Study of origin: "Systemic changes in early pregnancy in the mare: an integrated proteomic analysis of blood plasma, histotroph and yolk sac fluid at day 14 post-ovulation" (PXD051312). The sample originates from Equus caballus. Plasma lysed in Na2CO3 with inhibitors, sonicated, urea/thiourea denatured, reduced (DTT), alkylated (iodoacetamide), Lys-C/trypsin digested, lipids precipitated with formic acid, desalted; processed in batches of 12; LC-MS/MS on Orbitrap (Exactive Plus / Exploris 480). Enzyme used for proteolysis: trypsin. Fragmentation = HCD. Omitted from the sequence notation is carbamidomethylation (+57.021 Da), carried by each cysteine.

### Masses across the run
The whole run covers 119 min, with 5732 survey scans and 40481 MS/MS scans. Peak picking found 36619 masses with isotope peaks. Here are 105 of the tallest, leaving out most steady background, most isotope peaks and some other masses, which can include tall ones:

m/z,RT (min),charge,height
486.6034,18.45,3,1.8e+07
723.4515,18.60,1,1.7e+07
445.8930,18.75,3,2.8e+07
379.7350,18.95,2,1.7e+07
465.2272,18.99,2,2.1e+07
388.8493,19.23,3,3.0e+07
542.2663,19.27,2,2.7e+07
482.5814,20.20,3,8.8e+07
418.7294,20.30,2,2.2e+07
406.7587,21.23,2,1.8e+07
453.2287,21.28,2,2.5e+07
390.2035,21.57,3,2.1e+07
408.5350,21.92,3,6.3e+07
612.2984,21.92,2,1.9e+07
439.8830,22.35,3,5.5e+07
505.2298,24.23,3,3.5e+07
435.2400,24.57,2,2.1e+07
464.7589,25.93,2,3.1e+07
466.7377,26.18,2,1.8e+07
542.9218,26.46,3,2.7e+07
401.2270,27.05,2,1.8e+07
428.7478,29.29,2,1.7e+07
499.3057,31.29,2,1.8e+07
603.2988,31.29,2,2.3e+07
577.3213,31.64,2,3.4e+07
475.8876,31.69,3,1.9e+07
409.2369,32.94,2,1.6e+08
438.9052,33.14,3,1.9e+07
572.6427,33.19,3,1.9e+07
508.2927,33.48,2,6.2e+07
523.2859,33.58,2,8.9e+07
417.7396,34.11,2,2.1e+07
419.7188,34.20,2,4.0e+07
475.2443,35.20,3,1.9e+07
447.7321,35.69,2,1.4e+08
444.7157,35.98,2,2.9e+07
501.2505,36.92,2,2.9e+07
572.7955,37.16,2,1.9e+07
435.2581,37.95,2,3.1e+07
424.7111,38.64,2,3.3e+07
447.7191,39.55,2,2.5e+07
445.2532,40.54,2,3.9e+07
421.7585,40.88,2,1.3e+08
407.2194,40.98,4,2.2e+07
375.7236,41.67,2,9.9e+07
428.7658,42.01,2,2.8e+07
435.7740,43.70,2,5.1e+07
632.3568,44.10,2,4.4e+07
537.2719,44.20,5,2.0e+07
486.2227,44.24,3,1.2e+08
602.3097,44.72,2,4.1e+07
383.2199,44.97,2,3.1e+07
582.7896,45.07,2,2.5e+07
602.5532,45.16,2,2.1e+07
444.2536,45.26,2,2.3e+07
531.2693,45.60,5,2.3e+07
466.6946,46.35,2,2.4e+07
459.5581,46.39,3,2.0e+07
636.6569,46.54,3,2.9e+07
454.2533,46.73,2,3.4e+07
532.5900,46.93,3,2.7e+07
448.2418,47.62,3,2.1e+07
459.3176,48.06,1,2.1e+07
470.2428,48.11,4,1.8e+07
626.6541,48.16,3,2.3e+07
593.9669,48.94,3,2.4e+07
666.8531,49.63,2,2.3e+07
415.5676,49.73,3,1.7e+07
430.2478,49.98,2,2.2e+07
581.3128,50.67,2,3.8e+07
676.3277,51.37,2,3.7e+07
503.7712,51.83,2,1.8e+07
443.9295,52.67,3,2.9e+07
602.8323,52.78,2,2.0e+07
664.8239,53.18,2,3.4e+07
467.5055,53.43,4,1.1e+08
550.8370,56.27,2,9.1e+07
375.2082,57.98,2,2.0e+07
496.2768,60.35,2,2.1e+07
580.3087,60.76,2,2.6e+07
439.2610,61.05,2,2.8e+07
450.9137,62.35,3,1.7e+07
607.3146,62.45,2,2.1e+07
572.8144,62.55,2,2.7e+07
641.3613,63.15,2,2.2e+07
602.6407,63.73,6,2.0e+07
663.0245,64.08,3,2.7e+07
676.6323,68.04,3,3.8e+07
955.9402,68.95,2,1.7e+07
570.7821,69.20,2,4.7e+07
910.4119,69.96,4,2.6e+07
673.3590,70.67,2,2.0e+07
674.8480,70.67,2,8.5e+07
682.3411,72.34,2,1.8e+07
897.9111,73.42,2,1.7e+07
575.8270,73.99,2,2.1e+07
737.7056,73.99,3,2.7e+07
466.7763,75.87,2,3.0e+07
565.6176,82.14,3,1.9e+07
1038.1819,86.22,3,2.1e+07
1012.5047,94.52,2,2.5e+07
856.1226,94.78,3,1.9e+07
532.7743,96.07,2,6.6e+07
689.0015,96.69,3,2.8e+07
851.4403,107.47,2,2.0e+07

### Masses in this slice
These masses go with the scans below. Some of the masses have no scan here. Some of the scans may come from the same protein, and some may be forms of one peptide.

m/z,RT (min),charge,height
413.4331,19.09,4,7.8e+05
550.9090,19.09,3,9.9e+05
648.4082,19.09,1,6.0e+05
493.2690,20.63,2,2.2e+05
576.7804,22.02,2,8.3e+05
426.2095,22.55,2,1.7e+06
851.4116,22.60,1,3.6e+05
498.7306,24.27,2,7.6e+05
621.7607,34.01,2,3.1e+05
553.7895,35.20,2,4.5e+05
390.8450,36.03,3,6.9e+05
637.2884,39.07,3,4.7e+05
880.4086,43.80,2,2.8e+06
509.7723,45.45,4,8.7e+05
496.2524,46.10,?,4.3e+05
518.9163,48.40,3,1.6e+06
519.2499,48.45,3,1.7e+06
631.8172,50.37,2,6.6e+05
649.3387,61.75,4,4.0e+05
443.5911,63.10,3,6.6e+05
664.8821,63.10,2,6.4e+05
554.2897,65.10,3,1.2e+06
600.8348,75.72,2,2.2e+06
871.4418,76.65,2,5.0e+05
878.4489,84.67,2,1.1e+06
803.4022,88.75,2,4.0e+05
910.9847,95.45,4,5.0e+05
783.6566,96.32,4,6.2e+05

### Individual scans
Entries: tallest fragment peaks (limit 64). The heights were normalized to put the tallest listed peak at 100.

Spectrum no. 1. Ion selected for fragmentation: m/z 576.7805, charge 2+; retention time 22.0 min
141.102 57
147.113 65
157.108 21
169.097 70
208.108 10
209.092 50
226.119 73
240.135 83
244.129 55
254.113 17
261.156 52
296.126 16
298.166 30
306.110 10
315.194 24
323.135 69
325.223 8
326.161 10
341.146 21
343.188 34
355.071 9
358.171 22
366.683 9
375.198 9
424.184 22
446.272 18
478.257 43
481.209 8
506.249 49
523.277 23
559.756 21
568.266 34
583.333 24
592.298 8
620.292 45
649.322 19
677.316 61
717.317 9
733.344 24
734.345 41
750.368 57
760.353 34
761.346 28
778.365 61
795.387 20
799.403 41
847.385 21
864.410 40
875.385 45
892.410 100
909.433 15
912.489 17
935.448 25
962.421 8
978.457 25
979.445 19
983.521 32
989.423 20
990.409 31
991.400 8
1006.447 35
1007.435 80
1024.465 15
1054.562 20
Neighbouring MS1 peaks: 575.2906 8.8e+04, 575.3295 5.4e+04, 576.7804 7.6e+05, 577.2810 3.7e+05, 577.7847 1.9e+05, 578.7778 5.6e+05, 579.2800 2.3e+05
What it could be:
#1 RWYNGTNNK (very high)
Protein: Aspartate aminotransferase, cytoplasmic (GOT1, P08906)
Fragment annotation:
* 147.113 = y(1)
* 261.156 = y(2)
* 375.198 = y(3)
* 343.188 = b(2)
* 506.249 = b(3)
* 620.292 = b(4)
* 677.316 = b(5)
* 778.365 = b(6)
* 892.410 = b(7)
* 1006.447 = b(8)
* 244.129 = y(2)-NH3
* 358.171 = y(3)-NH3
* 326.161 = b(2)-NH3
* 760.353 = b(6)-H2O
* 761.346 = b(6)-NH3
* 875.385 = b(7)-NH3
* 989.423 = b(8)-NH3
* 315.194 = a(2)
* 478.257 = a(3)
* 592.298 = a(4)
* 649.322 = a(5)
* 750.368 = a(6)
* 864.410 = a(7)
* 978.457 = a(8)
* 568.266 = precursor-NH3++

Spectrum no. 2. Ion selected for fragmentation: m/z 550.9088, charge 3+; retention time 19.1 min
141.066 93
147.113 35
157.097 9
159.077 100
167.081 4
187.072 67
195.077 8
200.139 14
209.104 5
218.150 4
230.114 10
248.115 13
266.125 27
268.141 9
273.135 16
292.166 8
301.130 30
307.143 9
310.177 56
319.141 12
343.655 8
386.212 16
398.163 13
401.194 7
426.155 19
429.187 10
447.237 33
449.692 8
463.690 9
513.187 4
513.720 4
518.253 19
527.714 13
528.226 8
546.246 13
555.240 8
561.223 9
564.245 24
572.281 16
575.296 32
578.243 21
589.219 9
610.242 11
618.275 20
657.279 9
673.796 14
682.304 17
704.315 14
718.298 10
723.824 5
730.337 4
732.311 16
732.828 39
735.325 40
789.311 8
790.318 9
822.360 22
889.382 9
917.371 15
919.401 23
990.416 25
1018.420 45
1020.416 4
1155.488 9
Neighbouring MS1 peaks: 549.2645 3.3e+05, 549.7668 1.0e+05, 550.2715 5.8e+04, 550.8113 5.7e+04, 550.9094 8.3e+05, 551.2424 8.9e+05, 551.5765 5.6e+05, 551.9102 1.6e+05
What it could be:
#1 GETQRCPSCGAHYK (very high)
Protein: Cytochrome c oxidase subunit 5B, mitochondrial (ANKRD23, A0A3Q2HIK9)
Fragment annotation:
* 147.113 = y(1)
* 310.177 = y(2)
* 447.237 = y(3)
* 575.296 = y(5)
* 735.325 = y(6)
* 822.360 = y(7)
* 618.275 = y(10)++
* 682.304 = y(11)++
* 732.828 = y(12)++
* 187.072 = b(2)
* 572.281 = b(5)
* 732.311 = b(6)
* 292.166 = y(2)-H2O
* 718.298 = y(6)-NH3
* 673.796 = y(11)-NH3++
* 723.824 = y(12)-H2O++
* 449.692 = b(8)-H2O++
* 159.077 = a(2)
* 704.315 = a(6)
* 209.104 = int AH
* 230.114 = int TQ
* 266.125 = int GAH
* 273.135 = int HY-CO
* 301.130 = int HY
* 386.212 = int TQR
* 426.155 = int CGAH
* 429.187 = int GAHY
* 546.246 = int TQRC
* 610.242 = int PSCGAH

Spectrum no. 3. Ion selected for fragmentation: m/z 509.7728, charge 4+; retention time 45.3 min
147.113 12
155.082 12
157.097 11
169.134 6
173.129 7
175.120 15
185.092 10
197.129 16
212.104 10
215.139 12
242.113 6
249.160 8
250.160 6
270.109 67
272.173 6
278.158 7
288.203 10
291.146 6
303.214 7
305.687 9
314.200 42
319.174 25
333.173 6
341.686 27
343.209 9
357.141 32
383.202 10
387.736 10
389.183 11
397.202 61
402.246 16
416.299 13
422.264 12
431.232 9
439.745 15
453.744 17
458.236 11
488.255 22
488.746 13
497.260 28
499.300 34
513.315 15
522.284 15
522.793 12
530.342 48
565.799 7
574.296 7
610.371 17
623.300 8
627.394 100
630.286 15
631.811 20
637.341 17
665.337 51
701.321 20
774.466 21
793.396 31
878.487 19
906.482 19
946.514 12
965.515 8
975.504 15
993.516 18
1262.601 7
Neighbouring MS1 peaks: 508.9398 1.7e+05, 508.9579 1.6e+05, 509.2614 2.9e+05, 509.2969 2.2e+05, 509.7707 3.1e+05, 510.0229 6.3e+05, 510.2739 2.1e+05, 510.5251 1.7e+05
What it could be:
#1 IEREHQISPGDFPNLRK (very high)
Protein: EH domain-containing protein 1 (EHD1, F6U2W9)
Fragment annotation:
* 147.113 = y(1)
* 303.214 = y(2)
* 416.299 = y(3)
* 530.342 = y(4)
* 627.394 = y(5)
* 314.200 = y(5)++
* 774.466 = y(6)
* 387.736 = y(6)++
* 946.514 = y(8)
* 522.284 = y(9)++
* 565.799 = y(10)++
* 665.337 = b(5)
* 333.173 = b(5)++
* 793.396 = b(6)
* 397.202 = b(6)++
* 906.482 = b(7)
* 453.744 = b(7)++
* 993.516 = b(8)
* 497.260 = b(8)++
* 574.296 = b(10)++
* 383.202 = b(10)+++
* 631.811 = b(11)++
* 513.315 = y(4)-NH3
* 610.371 = y(5)-NH3
* 305.687 = y(5)-NH3++
* 975.504 = b(8)-H2O
* 488.255 = b(8)-H2O++
* 488.746 = b(8)-NH3++
* 623.300 = b(11)-NH3++
* 215.139 = a(2)
* 637.341 = a(5)
* 878.487 = a(7)
* 965.515 = a(8)
* 155.082 = int PG
* 157.097 = int SP-CO
* 185.092 = int SP
* 212.104 = int PN
* 242.113 = int SPG
* 270.109 = int PGD
* 357.141 = int SPGD

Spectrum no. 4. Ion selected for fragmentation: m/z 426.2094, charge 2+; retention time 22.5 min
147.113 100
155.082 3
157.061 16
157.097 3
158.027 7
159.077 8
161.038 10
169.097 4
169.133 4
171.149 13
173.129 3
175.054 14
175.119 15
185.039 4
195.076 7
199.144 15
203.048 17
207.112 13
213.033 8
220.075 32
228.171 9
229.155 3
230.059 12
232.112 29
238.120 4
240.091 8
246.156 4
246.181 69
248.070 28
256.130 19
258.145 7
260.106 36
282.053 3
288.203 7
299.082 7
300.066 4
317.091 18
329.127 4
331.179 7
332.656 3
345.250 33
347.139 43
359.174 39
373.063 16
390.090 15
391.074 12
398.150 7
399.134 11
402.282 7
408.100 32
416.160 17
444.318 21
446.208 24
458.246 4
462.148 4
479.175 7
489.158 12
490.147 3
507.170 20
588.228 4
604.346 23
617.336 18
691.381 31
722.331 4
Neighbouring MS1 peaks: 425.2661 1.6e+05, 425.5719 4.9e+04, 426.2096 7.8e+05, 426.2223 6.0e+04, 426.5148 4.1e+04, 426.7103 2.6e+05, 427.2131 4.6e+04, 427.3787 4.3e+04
What it could be:
#1 CSCVVVK (very high)
Protein: 40S ribosomal protein S12 (RPS12, A0A3Q2I8Q1)
Fragment annotation:
* 147.113 = y(1)
* 246.181 = y(2)
* 345.250 = y(3)
* 444.318 = y(4)
* 604.346 = y(5)
* 691.381 = y(6)
* 248.070 = b(2)
* 408.100 = b(3)
* 507.170 = b(4)
* 228.171 = y(2)-H2O
* 229.155 = y(2)-NH3
* 230.059 = b(2)-H2O
* 390.090 = b(3)-H2O
* 489.158 = b(4)-H2O
* 588.228 = b(5)-H2O
* 220.075 = a(2)
* 479.175 = a(4)
* 171.149 = int VV-CO
* 199.144 = int VV
* 232.112 = int CV-CO
* 260.106 = int CV
* 329.127 = int SCV-H2O
* 347.139 = int SCV
* 359.174 = int CVV
* 446.208 = int SCVV
* 458.246 = int CVVV

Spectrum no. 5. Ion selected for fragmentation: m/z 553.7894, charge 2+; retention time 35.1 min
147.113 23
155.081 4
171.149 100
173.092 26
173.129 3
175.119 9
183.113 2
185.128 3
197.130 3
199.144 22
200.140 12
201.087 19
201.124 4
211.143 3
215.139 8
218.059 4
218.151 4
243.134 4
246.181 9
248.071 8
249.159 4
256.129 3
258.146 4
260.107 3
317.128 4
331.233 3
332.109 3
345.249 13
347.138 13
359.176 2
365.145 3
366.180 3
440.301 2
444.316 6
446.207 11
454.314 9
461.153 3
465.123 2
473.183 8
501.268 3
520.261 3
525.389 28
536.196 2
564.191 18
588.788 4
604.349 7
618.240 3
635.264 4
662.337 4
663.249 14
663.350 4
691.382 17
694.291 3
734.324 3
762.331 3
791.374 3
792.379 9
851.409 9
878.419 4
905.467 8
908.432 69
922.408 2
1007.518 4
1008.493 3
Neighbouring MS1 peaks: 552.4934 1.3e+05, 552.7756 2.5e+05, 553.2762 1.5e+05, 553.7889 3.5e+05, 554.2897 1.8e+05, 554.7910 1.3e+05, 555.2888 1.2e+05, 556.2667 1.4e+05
Compared with scan 4, the neutral mass is about 255.16 Da heavier. The peaks in common include that scan's y(1), y(2), y(3), y(4), y(5) and y(6). Moved by the same mass: that scan's b(4) to 762.331 (b(7) here).
What it could be:
#1 VVGCSCVVVK (very high)
Protein: 40S ribosomal protein S12 (RPS12, A0A3Q2I8Q1)
Fragment annotation:
* 147.113 = y(1)
* 246.181 = y(2)
* 345.249 = y(3)
* 444.316 = y(4)
* 604.349 = y(5)
* 691.382 = y(6)
* 851.409 = y(7)
* 908.432 = y(8)
* 199.144 = b(2)
* 762.331 = b(7)
* 446.207 = y(8)-NH3++
* 171.149 = a(2)
* 218.059 = int GC
* 248.071 = int CS
* 260.107 = int CV
* 317.128 = int VGC
* 347.138 = int SCV
* 359.176 = int CVV
* 465.123 = int GCSC

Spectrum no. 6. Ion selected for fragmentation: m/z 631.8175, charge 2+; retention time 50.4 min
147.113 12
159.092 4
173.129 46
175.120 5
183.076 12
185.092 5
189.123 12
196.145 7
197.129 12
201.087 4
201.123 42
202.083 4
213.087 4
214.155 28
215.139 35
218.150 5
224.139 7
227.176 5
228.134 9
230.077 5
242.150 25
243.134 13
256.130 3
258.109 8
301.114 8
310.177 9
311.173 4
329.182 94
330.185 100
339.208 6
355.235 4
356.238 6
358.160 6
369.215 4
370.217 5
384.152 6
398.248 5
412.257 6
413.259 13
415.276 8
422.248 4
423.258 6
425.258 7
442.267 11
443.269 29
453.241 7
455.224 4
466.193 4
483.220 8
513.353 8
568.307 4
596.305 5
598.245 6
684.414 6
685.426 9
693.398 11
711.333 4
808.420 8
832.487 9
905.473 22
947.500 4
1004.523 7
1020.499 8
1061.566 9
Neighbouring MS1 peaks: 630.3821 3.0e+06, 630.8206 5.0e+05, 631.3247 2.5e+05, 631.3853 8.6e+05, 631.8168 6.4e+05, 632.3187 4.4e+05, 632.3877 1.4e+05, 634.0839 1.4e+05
What it could be:
#1 LEDPDGNVLYK (very high)
Protein: Transmembrane emp24 domain-containing protein 7 (TMED7, A0A9L0T9N2)
Fragment annotation:
* 147.113 = y(1)
* 310.177 = y(2)
* 423.258 = y(3)
* 693.398 = y(6)
* 808.420 = y(7)
* 905.473 = y(8)
* 453.241 = y(8)++
* 1020.499 = y(9)
* 243.134 = b(2)
* 358.160 = b(3)
* 215.139 = a(2)

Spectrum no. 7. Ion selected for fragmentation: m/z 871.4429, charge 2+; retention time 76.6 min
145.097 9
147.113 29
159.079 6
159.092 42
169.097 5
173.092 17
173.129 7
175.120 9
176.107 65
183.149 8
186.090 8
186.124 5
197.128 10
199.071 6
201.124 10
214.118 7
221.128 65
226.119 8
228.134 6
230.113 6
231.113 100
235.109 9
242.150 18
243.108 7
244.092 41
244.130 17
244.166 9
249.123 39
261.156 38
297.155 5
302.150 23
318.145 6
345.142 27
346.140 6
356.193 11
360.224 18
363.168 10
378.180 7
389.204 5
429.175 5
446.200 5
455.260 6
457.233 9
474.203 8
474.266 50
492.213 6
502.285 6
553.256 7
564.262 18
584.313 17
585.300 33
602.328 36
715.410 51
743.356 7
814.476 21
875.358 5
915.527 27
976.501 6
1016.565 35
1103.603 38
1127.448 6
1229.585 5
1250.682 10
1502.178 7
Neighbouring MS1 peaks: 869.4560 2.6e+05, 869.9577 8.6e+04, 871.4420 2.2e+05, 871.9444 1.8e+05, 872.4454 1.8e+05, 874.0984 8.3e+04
What it could be:
#1 FTAGDFSTTVIQNVNK (very high)
Protein: V-type proton ATPase subunit D (ATP6V1D, F6SBI2)
Fragment annotation:
* 147.113 = y(1)
* 261.156 = y(2)
* 360.224 = y(3)
* 474.266 = y(4)
* 602.328 = y(5)
* 715.410 = y(6)
* 814.476 = y(7)
* 915.527 = y(8)
* 1016.565 = y(9)
* 1103.603 = y(10)
* 1250.682 = y(11)
* 249.123 = b(2)
* 492.213 = b(5)
* 244.130 = y(2)-NH3
* 585.300 = y(5)-NH3
* 231.113 = b(2)-H2O
* 302.150 = b(3)-H2O
* 474.203 = b(5)-H2O
* 221.128 = a(2)
* 145.097 = int TA-CO
* 173.092 = int TA
* 173.129 = int TV-CO
* 186.124 = int NV-CO
* 201.124 = int TV
* 214.118 = int NV
* 230.113 = int TAG
* 235.109 = int FS
* 242.150 = int IQ
* 243.108 = int QN
* 244.092 = int AGD
* 345.142 = int TAGD
* 356.193 = int IQN
* 389.204 = int STTV
* 455.260 = int VIQN

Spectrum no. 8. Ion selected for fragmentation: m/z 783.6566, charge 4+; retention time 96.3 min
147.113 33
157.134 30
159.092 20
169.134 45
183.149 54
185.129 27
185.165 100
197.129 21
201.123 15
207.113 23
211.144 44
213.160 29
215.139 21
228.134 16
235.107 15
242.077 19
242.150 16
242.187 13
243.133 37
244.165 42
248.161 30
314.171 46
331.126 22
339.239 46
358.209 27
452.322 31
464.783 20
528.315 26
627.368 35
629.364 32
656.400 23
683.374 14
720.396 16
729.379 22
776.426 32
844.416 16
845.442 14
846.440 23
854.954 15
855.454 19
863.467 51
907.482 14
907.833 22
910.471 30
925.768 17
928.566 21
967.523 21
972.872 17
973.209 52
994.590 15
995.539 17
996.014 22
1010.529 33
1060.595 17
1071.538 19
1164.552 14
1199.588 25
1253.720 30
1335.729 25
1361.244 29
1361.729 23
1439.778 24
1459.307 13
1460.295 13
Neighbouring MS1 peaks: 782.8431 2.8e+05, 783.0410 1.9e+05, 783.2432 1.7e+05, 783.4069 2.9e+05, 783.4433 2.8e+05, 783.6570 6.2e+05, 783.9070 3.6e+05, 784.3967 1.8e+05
What it could be:
#1 LEALKTPGTWNHITEQIGMFSFTGLNPK as its M+1 isotope (very high)
Protein: Aspartate aminotransferase, cytoplasmic (GOT1, P08906)
Fragment annotation:
* 147.113 = y(1)
* 244.165 = y(2)
* 358.209 = y(3)
* 528.315 = y(5)
* 629.364 = y(6)
* 776.426 = y(7)
* 863.467 = y(8)
* 1010.529 = y(9)
* 243.133 = b(2)
* 314.171 = b(3)
* 656.400 = b(6)
* 846.440 = b(15)++
* 910.471 = b(16)++
* 995.539 = b(18)++
* 845.442 = y(8)-H2O
* 215.139 = a(2)
* 159.092 = Imm-W

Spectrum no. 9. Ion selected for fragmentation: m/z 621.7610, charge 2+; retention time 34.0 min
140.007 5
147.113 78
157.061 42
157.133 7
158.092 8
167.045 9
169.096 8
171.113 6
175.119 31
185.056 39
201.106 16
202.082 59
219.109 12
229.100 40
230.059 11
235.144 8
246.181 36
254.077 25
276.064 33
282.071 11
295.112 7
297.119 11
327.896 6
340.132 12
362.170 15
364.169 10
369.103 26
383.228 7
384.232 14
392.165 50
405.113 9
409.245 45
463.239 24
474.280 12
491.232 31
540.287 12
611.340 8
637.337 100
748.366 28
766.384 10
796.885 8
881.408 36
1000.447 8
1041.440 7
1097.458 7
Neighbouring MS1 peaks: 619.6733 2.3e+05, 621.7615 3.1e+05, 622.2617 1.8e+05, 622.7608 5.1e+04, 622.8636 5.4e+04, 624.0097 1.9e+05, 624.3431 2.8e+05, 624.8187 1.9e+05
What it could be:
#1 SNCDEPMYVK (very high)
Protein: 40S ribosomal protein S12 (RPS12, A0A3Q2I8Q1)
Fragment annotation:
* 147.113 = y(1)
* 246.181 = y(2)
* 409.245 = y(3)
* 540.287 = y(4)
* 637.337 = y(5)
* 766.384 = y(6)
* 881.408 = y(7)
* 1041.440 = y(8)
* 202.082 = b(2)
* 748.366 = y(6)-H2O
* 185.056 = b(2)-NH3
* 201.106 = int PM-CO
* 229.100 = int PM
* 276.064 = int CD
* 295.112 = int MY
* 392.165 = int PMY
* 491.232 = int PMYV

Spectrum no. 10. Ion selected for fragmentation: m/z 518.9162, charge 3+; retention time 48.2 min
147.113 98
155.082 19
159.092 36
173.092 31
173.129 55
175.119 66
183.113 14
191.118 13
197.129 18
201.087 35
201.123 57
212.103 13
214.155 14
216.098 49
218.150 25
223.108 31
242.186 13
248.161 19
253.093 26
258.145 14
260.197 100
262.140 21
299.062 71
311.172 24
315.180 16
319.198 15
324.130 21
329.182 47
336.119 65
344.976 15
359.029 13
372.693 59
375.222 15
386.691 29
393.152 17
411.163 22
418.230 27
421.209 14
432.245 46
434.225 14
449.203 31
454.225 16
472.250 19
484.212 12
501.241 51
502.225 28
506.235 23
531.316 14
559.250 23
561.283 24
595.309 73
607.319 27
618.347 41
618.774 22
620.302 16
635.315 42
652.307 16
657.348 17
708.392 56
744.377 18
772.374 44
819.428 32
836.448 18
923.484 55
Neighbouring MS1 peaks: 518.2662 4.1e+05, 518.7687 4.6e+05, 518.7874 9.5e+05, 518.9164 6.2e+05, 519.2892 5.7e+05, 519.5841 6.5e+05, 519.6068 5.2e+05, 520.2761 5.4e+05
What it could be:
#1 DIRSYHYWDATK (very high)
Protein: Aspartate aminotransferase, cytoplasmic (GOT1, P08906)
Fragment annotation:
* 147.113 = y(1)
* 248.161 = y(2)
* 319.198 = y(3)
* 434.225 = y(4)
* 620.302 = y(5)
* 472.250 = b(4)
* 635.315 = b(5)
* 772.374 = b(6)
* 386.691 = b(6)++
* 618.774 = b(9)++
* 201.123 = a(2)
* 607.319 = a(5)
* 744.377 = a(6)
* 159.092 = Imm-W
Probably co-isolated: ISQLYGDLK, charge 2, m/z 518.79; its peaks: y(2) 260.197, b(3) 329.182, y(3) 375.222, y(4) 432.245, y(5) 595.309, y(6) 708.392, y(7) 836.448, y(8) 923.484

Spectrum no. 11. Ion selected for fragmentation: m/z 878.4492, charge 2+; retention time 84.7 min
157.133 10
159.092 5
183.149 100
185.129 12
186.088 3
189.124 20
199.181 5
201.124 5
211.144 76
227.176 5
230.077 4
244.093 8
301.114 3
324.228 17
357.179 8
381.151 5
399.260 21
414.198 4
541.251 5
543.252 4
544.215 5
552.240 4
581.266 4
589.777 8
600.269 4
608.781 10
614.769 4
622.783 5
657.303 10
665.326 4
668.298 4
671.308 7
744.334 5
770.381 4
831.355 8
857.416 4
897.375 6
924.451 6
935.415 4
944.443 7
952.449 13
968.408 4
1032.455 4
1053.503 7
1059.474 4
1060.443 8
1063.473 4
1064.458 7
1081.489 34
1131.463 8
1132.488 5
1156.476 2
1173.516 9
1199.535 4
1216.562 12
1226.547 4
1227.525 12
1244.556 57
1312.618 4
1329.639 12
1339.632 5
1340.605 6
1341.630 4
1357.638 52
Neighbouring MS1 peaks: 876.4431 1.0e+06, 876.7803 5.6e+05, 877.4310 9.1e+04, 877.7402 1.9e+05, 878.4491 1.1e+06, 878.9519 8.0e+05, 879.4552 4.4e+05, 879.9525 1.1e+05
What it could be:
#1 IANDSSLNHEYLPILG (high)
Protein: Aspartate aminotransferase, cytoplasmic (GOT1, P08906) (or a close relative)
Fragment annotation:
* 189.124 = y(2)
* 399.260 = y(4)
* 185.129 = b(2)
* 414.198 = b(4)
* 952.449 = b(9)
* 1081.489 = b(10)
* 541.251 = b(10)++
* 1244.556 = b(11)
* 622.783 = b(11)++
* 1357.638 = b(12)
* 935.415 = b(9)-NH3
* 1063.473 = b(10)-H2O
* 1064.458 = b(10)-NH3
* 1226.547 = b(11)-H2O
* 1227.525 = b(11)-NH3
* 1339.632 = b(12)-H2O
* 1340.605 = b(12)-NH3
* 157.133 = a(2)
* 924.451 = a(9)
* 1053.503 = a(10)
* 1216.562 = a(11)
* 1329.639 = a(12)
* 301.114 = int AND
* 324.228 = int LPI
* 381.151 = int NHE
* 544.215 = int NHEY

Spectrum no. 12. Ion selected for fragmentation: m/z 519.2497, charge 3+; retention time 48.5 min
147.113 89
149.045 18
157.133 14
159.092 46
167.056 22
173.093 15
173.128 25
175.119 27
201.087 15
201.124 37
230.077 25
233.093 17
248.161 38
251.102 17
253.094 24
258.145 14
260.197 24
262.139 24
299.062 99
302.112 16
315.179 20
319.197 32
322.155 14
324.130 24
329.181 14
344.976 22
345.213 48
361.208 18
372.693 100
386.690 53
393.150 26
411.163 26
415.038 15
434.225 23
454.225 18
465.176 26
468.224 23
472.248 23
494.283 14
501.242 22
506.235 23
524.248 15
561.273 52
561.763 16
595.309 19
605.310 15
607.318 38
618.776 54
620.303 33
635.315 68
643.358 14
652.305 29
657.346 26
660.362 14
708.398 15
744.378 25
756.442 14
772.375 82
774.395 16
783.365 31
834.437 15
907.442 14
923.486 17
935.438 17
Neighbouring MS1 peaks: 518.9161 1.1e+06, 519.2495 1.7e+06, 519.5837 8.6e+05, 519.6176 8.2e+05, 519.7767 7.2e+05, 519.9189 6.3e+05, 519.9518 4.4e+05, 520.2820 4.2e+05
What it could be:
#1 DIRSYHYWDATK as its M+1 isotope (very high)
Protein: Aspartate aminotransferase, cytoplasmic (GOT1, P08906)
Fragment annotation:
* 147.113 = y(1)
* 248.161 = y(2)
* 319.197 = y(3)
* 434.225 = y(4)
* 620.303 = y(5)
* 783.365 = y(6)
* 472.248 = b(4)
* 635.315 = b(5)
* 772.375 = b(6)
* 386.690 = b(6)++
* 935.438 = b(7)
* 468.224 = b(7)++
* 618.776 = b(9)++
* 201.124 = a(2)
* 607.318 = a(5)
* 744.378 = a(6)
* 907.442 = a(7)
* 465.176 = int YWD
* 159.092 = Imm-W

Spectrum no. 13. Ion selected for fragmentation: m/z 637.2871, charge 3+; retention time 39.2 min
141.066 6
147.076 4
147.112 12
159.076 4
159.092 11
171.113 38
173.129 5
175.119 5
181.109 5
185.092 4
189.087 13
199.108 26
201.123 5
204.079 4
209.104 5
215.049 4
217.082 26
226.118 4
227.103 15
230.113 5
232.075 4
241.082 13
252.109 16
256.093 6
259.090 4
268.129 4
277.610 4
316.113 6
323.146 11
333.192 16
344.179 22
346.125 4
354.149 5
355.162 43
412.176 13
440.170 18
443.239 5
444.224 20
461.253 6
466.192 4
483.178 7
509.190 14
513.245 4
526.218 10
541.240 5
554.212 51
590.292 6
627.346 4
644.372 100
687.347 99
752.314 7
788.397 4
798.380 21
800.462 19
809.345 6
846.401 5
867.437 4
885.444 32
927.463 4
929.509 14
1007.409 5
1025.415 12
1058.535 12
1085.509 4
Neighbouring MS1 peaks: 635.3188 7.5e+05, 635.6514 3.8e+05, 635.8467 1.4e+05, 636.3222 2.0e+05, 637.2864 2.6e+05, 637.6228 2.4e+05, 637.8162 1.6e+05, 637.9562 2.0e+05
What it could be:
#1 ACAHNPTGTDPTPEQWK (very high)
Protein: Aspartate aminotransferase, cytoplasmic (GOT1, P08906)
Fragment annotation:
* 147.112 = y(1)
* 333.192 = y(2)
* 461.253 = y(3)
* 590.292 = y(4)
* 687.347 = y(5)
* 344.179 = y(5)++
* 788.397 = y(6)
* 885.444 = y(7)
* 232.075 = b(2)
* 440.170 = b(4)
* 554.212 = b(5)
* 277.610 = b(5)++
* 752.314 = b(7)
* 809.345 = b(8)
* 1025.415 = b(10)
* 443.239 = y(3)-H2O
* 444.224 = y(3)-NH3
* 867.437 = y(7)-H2O
* 1007.409 = b(10)-H2O
* 204.079 = a(2)
* 412.176 = a(4)
* 526.218 = a(5)
* 323.146 = int AHN
* 355.162 = int PEQ
* 483.178 = int CAHN
* 541.240 = int PEQW
* 159.092 = Imm-W

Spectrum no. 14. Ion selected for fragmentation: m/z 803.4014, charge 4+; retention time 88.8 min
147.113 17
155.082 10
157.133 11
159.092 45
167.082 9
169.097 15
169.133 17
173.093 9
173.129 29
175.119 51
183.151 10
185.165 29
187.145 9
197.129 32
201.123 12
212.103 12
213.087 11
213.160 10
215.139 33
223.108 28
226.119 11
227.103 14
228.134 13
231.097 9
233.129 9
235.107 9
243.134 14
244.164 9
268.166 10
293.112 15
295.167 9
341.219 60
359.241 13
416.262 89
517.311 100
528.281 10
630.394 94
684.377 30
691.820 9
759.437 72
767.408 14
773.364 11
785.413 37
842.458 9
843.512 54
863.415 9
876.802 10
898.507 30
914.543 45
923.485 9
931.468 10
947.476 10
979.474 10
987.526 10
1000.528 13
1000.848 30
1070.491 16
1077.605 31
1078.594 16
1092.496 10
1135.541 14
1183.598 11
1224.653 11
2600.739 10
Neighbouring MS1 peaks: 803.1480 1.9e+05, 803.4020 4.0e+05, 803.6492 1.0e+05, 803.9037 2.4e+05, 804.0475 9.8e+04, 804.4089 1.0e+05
What it could be:
#1 KDNVAGVTLPVFEHYQEGTDSYELTGLAR as its M+1 isotope (high)
Protein: V-type proton ATPase subunit D (ATP6V1D, F6SBI2)
Fragment annotation:
* 175.119 = y(1)
* 359.241 = y(3)
* 416.262 = y(4)
* 517.311 = y(5)
* 630.394 = y(6)
* 759.437 = y(7)
* 528.281 = b(5)
* 684.377 = b(7)
* 785.413 = b(8)
* 898.507 = b(9)
* 226.119 = b(2)-H2O
* 227.103 = b(2)-NH3
* 767.408 = b(8)-H2O
* 1077.605 = b(11)-NH3
* 1224.653 = b(12)-NH3
* 1135.541 = b(21)-H2O++
* 169.133 = int PV-CO
* 173.129 = int VT-CO
* 187.145 = int TL-CO
* 197.129 = int PV
* 201.123 = int VT
* 215.139 = int TL
* 228.134 = int VAG
* 243.134 = int EL
* 293.112 = int YE
* 773.364 = int PVFEHY

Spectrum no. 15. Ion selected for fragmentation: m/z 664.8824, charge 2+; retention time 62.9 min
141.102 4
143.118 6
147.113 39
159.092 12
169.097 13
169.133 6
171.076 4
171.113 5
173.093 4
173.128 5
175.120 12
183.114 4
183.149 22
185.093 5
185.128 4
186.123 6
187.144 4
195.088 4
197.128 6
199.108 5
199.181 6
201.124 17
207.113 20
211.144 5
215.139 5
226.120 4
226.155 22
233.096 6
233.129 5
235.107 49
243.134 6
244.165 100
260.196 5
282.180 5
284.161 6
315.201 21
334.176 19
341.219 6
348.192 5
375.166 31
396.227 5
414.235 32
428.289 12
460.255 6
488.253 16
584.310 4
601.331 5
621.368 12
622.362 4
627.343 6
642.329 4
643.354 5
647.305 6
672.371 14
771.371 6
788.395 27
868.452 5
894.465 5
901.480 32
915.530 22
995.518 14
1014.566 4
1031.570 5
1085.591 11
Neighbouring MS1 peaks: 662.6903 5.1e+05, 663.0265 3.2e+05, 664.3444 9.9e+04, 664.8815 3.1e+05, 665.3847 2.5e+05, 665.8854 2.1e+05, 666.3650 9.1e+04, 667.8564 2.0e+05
What it could be:
#1 KGLDPYNILAPK (very high)
Protein: Cytochrome c oxidase subunit 5B, mitochondrial (ANKRD23, A0A3Q2HIK9)
Fragment annotation:
* 147.113 = y(1)
* 244.165 = y(2)
* 315.201 = y(3)
* 428.289 = y(4)
* 915.530 = y(8)
* 186.123 = b(2)
* 414.235 = b(4)
* 788.395 = b(7)
* 901.480 = b(8)
* 1014.566 = b(9)
* 1085.591 = b(10)
* 226.155 = y(2)-H2O
* 169.097 = b(2)-NH3
* 282.180 = b(3)-NH3
* 396.227 = b(4)-H2O
* 771.371 = b(7)-NH3
* 143.118 = int GL-CO
* 171.113 = int GL
* 185.128 = int LA
* 341.219 = int NIL
* 375.166 = int PYN
* 488.253 = int PYNI
* 601.331 = int PYNIL
* 672.371 = int PYNILA

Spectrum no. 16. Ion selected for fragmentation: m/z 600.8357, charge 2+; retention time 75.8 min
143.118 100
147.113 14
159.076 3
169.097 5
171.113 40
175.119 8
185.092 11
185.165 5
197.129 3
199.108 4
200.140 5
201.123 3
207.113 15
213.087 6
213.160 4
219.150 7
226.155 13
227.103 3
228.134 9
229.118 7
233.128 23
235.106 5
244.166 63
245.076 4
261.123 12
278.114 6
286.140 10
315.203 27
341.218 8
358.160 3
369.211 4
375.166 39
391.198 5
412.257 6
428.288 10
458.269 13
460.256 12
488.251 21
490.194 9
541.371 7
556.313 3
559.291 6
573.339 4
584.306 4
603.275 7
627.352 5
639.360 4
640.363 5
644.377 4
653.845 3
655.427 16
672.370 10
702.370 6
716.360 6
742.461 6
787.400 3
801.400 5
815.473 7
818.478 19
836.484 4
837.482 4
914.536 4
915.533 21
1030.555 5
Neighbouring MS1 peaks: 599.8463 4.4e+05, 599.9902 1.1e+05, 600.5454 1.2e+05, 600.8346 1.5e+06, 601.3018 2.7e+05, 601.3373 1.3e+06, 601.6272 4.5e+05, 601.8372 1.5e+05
Compared with scan 15, the neutral mass is about 128.09 Da lighter. The peaks in common include scan 15's y(1), y(2), y(3), y(4) and y(8). Moved by the same mass: that scan's b(4) to 286.140 (b(3) here).
What it could be:
#1 GLDPYNILAPK (very high)
Protein: Cytochrome c oxidase subunit 5B, mitochondrial (ANKRD23, A0A3Q2HIK9)
Fragment annotation:
* 147.113 = y(1)
* 244.166 = y(2)
* 315.203 = y(3)
* 428.288 = y(4)
* 541.371 = y(5)
* 818.478 = y(7)
* 915.533 = y(8)
* 458.269 = y(8)++
* 1030.555 = y(9)
* 171.113 = b(2)
* 286.140 = b(3)
* 226.155 = y(2)-H2O
* 143.118 = a(2)
* 169.097 = int AP
* 185.092 = int DP-CO
* 200.140 = int NI-CO
* 201.123 = int LD-CO
* 213.087 = int DP
* 228.134 = int NI
* 229.118 = int LD
* 233.128 = int PY-CO
* 261.123 = int PY
* 278.114 = int YN
* 341.218 = int NIL
* 375.166 = int PYN
* 391.198 = int YNI
* 412.257 = int NILA
* 488.251 = int PYNI
* 490.194 = int DPYN
* 672.370 = int PYNILA

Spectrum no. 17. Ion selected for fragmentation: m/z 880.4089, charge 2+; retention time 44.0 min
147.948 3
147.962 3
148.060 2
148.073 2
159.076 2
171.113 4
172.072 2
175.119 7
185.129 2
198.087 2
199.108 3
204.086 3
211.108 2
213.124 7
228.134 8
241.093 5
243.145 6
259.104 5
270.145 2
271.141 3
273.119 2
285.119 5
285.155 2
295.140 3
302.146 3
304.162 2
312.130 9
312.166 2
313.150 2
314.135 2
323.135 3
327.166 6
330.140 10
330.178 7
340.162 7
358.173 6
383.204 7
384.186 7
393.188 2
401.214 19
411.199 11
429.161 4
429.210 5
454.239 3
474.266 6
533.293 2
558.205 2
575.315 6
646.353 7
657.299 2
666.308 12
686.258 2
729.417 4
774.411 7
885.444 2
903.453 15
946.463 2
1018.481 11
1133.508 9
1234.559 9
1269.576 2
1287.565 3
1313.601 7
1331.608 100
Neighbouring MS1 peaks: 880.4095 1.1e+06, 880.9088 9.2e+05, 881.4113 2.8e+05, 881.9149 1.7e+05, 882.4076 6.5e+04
What it could be:
#1 ASGGGVPTDDEQATGLER (very high)
Protein: Cytochrome c oxidase subunit 5B, mitochondrial (ANKRD23, A0A3Q2HIK9)
Fragment annotation:
* 175.119 = y(1)
* 304.162 = y(2)
* 474.266 = y(4)
* 575.315 = y(5)
* 646.353 = y(6)
* 774.411 = y(7)
* 903.453 = y(8)
* 1018.481 = y(9)
* 1133.508 = y(10)
* 1234.559 = y(11)
* 1331.608 = y(12)
* 666.308 = y(12)++
* 159.076 = b(2)
* 273.119 = b(4)
* 330.140 = b(5)
* 429.210 = b(6)
* 885.444 = y(8)-H2O
* 1313.601 = y(12)-H2O
* 657.299 = y(12)-H2O++
* 198.087 = b(3)-H2O
* 312.130 = b(5)-H2O
* 411.199 = b(6)-H2O
* 302.146 = a(5)
* 401.214 = a(6)
* 171.113 = int GL
* 172.072 = int GGG
* 199.108 = int PT
* 259.104 = int SGGG
* 271.141 = int GGGV
* 314.135 = int PTD
* 358.173 = int QATG
* 429.161 = int PTDD
* 558.205 = int PTDDE
* 686.258 = int PTDDEQ

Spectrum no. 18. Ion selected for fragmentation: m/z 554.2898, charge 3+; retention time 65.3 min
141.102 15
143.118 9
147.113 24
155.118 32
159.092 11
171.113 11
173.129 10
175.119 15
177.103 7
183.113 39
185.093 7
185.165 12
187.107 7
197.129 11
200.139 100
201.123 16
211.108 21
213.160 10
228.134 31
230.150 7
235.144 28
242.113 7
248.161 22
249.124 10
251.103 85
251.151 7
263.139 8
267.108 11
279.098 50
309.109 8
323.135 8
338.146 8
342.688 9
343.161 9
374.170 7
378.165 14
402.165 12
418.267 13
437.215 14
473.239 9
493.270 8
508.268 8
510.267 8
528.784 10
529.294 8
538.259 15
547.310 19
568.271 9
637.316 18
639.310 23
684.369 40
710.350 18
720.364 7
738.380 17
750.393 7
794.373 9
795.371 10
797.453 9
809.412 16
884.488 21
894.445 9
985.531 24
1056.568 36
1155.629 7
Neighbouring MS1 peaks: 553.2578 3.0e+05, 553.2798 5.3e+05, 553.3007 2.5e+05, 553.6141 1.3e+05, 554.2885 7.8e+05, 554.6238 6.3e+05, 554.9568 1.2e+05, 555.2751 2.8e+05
What it could be:
#1 NLDYVATSIHEAVTK (very high)
Protein: Aspartate aminotransferase, cytoplasmic (GOT1, P08906)
Fragment annotation:
* 147.113 = y(1)
* 248.161 = y(2)
* 418.267 = y(4)
* 547.310 = y(5)
* 684.369 = y(6)
* 342.688 = y(6)++
* 797.453 = y(7)
* 884.488 = y(8)
* 985.531 = y(9)
* 493.270 = y(9)++
* 1056.568 = y(10)
* 528.784 = y(10)++
* 1155.629 = y(11)
* 228.134 = b(2)
* 343.161 = b(3)
* 230.150 = y(2)-H2O
* 201.123 = y(4)-NH3++
* 529.294 = y(5)-H2O
* 211.108 = b(2)-NH3
* 200.139 = a(2)
* 338.146 = int HEA
* 378.165 = int DYV
* 437.215 = int HEAV

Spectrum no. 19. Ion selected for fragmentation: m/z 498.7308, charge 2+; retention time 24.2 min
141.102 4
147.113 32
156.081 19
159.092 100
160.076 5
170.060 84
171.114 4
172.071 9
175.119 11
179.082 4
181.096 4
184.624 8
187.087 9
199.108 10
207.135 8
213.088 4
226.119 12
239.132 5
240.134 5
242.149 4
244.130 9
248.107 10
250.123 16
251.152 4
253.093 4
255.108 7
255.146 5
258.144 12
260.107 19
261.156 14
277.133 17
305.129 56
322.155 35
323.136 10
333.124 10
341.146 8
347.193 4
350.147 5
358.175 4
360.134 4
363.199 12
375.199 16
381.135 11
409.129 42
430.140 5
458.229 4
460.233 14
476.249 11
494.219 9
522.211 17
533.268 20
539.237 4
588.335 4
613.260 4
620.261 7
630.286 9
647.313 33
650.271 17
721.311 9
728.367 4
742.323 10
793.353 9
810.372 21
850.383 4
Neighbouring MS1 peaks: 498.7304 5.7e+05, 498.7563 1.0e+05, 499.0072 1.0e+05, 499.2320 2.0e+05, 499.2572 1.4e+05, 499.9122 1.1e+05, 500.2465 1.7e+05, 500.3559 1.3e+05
Relative to scan 1, this peptide measures about 156.10 Da lighter. The peaks in common include scan 1's y(1), y(2) and y(3). Shifted by that mass: scan 1's b(3) to 350.147 (b(2) here).
What it could be:
#1 WYNGTNNK (very high)
Protein: Aspartate aminotransferase, cytoplasmic (GOT1, P08906)
Fragment annotation:
* 147.113 = y(1)
* 261.156 = y(2)
* 375.199 = y(3)
* 476.249 = y(4)
* 533.268 = y(5)
* 647.313 = y(6)
* 810.372 = y(7)
* 350.147 = b(2)
* 244.130 = y(2)-NH3
* 358.175 = y(3)-NH3
* 630.286 = y(6)-NH3
* 793.353 = y(7)-NH3
* 322.155 = a(2)
* 159.092 = Imm-W

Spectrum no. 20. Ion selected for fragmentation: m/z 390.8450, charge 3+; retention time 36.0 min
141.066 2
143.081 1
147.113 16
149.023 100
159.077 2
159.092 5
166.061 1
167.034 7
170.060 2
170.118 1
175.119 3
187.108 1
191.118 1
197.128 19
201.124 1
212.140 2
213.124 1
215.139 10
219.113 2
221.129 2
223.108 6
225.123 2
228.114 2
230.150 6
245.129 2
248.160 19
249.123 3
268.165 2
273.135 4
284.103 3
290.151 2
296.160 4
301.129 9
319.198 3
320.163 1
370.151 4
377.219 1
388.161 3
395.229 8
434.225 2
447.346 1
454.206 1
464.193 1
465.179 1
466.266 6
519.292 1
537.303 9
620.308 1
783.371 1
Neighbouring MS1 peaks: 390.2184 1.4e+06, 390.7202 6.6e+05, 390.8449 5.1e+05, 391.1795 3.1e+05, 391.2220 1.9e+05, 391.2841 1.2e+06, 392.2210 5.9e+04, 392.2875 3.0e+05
Against scan 10, the neutral mass is about 384.21 Da lighter. Recurring here: scan 10's y(1), y(2), y(3), y(4) and y(5). Shifted by that mass: scan 10's b(6) to 388.161 (b(3) here).
What it could be:
#1 SYHYWDATK (very high)
Protein: Aspartate aminotransferase, cytoplasmic (GOT1, P08906)
Fragment annotation:
* 147.113 = y(1)
* 248.160 = y(2)
* 319.198 = y(3)
* 434.225 = y(4)
* 620.308 = y(5)
* 783.371 = y(6)
* 388.161 = b(3)
* 230.150 = y(2)-H2O
* 370.151 = b(3)-H2O
* 223.108 = a(2)
* 464.193 = int YHY
* 465.179 = int YWD
* 159.092 = Imm-W

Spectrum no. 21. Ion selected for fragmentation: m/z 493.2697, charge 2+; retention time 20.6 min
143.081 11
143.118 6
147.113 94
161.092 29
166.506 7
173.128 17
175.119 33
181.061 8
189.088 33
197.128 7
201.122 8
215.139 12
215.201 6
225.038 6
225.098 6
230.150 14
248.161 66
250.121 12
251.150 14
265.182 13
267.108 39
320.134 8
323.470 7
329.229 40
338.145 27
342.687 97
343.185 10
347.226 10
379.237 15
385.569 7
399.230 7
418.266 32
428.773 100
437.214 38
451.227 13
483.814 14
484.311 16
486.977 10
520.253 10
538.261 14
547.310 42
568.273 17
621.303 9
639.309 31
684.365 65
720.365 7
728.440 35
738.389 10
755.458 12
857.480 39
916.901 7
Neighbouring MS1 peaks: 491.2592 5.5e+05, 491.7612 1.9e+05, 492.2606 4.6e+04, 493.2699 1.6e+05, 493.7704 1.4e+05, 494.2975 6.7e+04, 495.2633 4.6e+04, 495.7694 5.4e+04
Against scan 18, the neutral mass is about 675.32 Da lighter. The peaks in common include that scan's y(1), y(2), y(4), y(5), y(6) and y(6)++.
What it could be:
#1 TSIHEAVTK (very high)
Protein: Aspartate aminotransferase, cytoplasmic (GOT1, P08906)
Fragment annotation:
* 147.113 = y(1)
* 248.161 = y(2)
* 347.226 = y(3)
* 418.266 = y(4)
* 547.310 = y(5)
* 684.365 = y(6)
* 342.687 = y(6)++
* 399.230 = y(7)++
* 189.088 = b(2)
* 568.273 = b(5)
* 639.309 = b(6)
* 230.150 = y(2)-H2O
* 201.122 = y(4)-NH3++
* 621.303 = b(6)-H2O
* 720.365 = b(7)-H2O
* 161.092 = a(2)
* 251.150 = int IH
* 267.108 = int HE
* 320.134 = int HEA-H2O
* 338.145 = int HEA
* 437.214 = int HEAV
* 451.227 = int IHEA

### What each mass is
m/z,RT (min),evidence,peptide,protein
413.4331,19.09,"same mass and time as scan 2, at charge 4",GETQRCPSCGAHYK,ANKRD23
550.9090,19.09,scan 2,GETQRCPSCGAHYK,ANKRD23
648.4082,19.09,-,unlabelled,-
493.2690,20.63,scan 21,TSIHEAVTK,GOT1
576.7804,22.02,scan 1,RWYNGTNNK,GOT1
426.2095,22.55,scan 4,CSCVVVK,RPS12
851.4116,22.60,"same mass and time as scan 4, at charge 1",CSCVVVK,RPS12
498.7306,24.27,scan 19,WYNGTNNK,GOT1
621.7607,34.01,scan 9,SNCDEPMYVK,RPS12
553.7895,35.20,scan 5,VVGCSCVVVK,RPS12
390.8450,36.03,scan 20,SYHYWDATK,GOT1
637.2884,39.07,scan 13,ACAHNPTGTDPTPEQWK,GOT1
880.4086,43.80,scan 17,ASGGGVPTDDEQATGLER,ANKRD23
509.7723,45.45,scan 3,IEREHQISPGDFPNLRK,EHD1
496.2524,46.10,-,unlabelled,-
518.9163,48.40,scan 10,DIRSYHYWDATK,GOT1
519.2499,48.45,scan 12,DIRSYHYWDATK as its M+1 isotope,GOT1
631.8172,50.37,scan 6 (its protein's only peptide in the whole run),LEDPDGNVLYK,TMED7 (rests on one peptide)
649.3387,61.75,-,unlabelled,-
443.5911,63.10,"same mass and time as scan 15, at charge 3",KGLDPYNILAPK,ANKRD23
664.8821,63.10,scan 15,KGLDPYNILAPK,ANKRD23
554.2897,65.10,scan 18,NLDYVATSIHEAVTK,GOT1
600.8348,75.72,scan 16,GLDPYNILAPK,ANKRD23
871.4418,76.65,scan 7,FTAGDFSTTVIQNVNK,ATP6V1D
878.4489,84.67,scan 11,IANDSSLNHEYLPILG,GOT1 (or a close relative)
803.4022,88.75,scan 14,KDNVAGVTLPVFEHYQEGTDSYELTGLAR as its M+1 isotope,ATP6V1D
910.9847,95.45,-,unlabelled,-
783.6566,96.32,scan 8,LEALKTPGTWNHITEQIGMFSFTGLNPK as its M+1 isotope,GOT1

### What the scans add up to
- Scans 1, 8, 10, 11, 12, 13, 18, 19, 20 and 21: 9 peptides of Aspartate aminotransferase, cytoplasmic (GOT1, P08906). These scans cover residues 61-76, 122-130, 155-166, 191-207, 342-369 and 397-411 of its 413 residues. 1 of the peptides could also come from a close relative.
- Scans 2, 15, 16 and 17: 4 peptides of Cytochrome c oxidase subunit 5B, mitochondrial (ANKRD23, A0A3Q2HIK9). These scans cover residues 29-46, 54-65 and 105-118 of its 126 residues.
- Scans 4, 5 and 9: 3 peptides of 40S ribosomal protein S12 (RPS12, A0A3Q2I8Q1). These scans cover residues 88-97 and 137-146 of its 166 residues.
- Scans 7 and 14: 2 peptides of V-type proton ATPase subunit D (ATP6V1D, F6SBI2). These scans cover residues 74-89 and 98-126 of its 247 residues.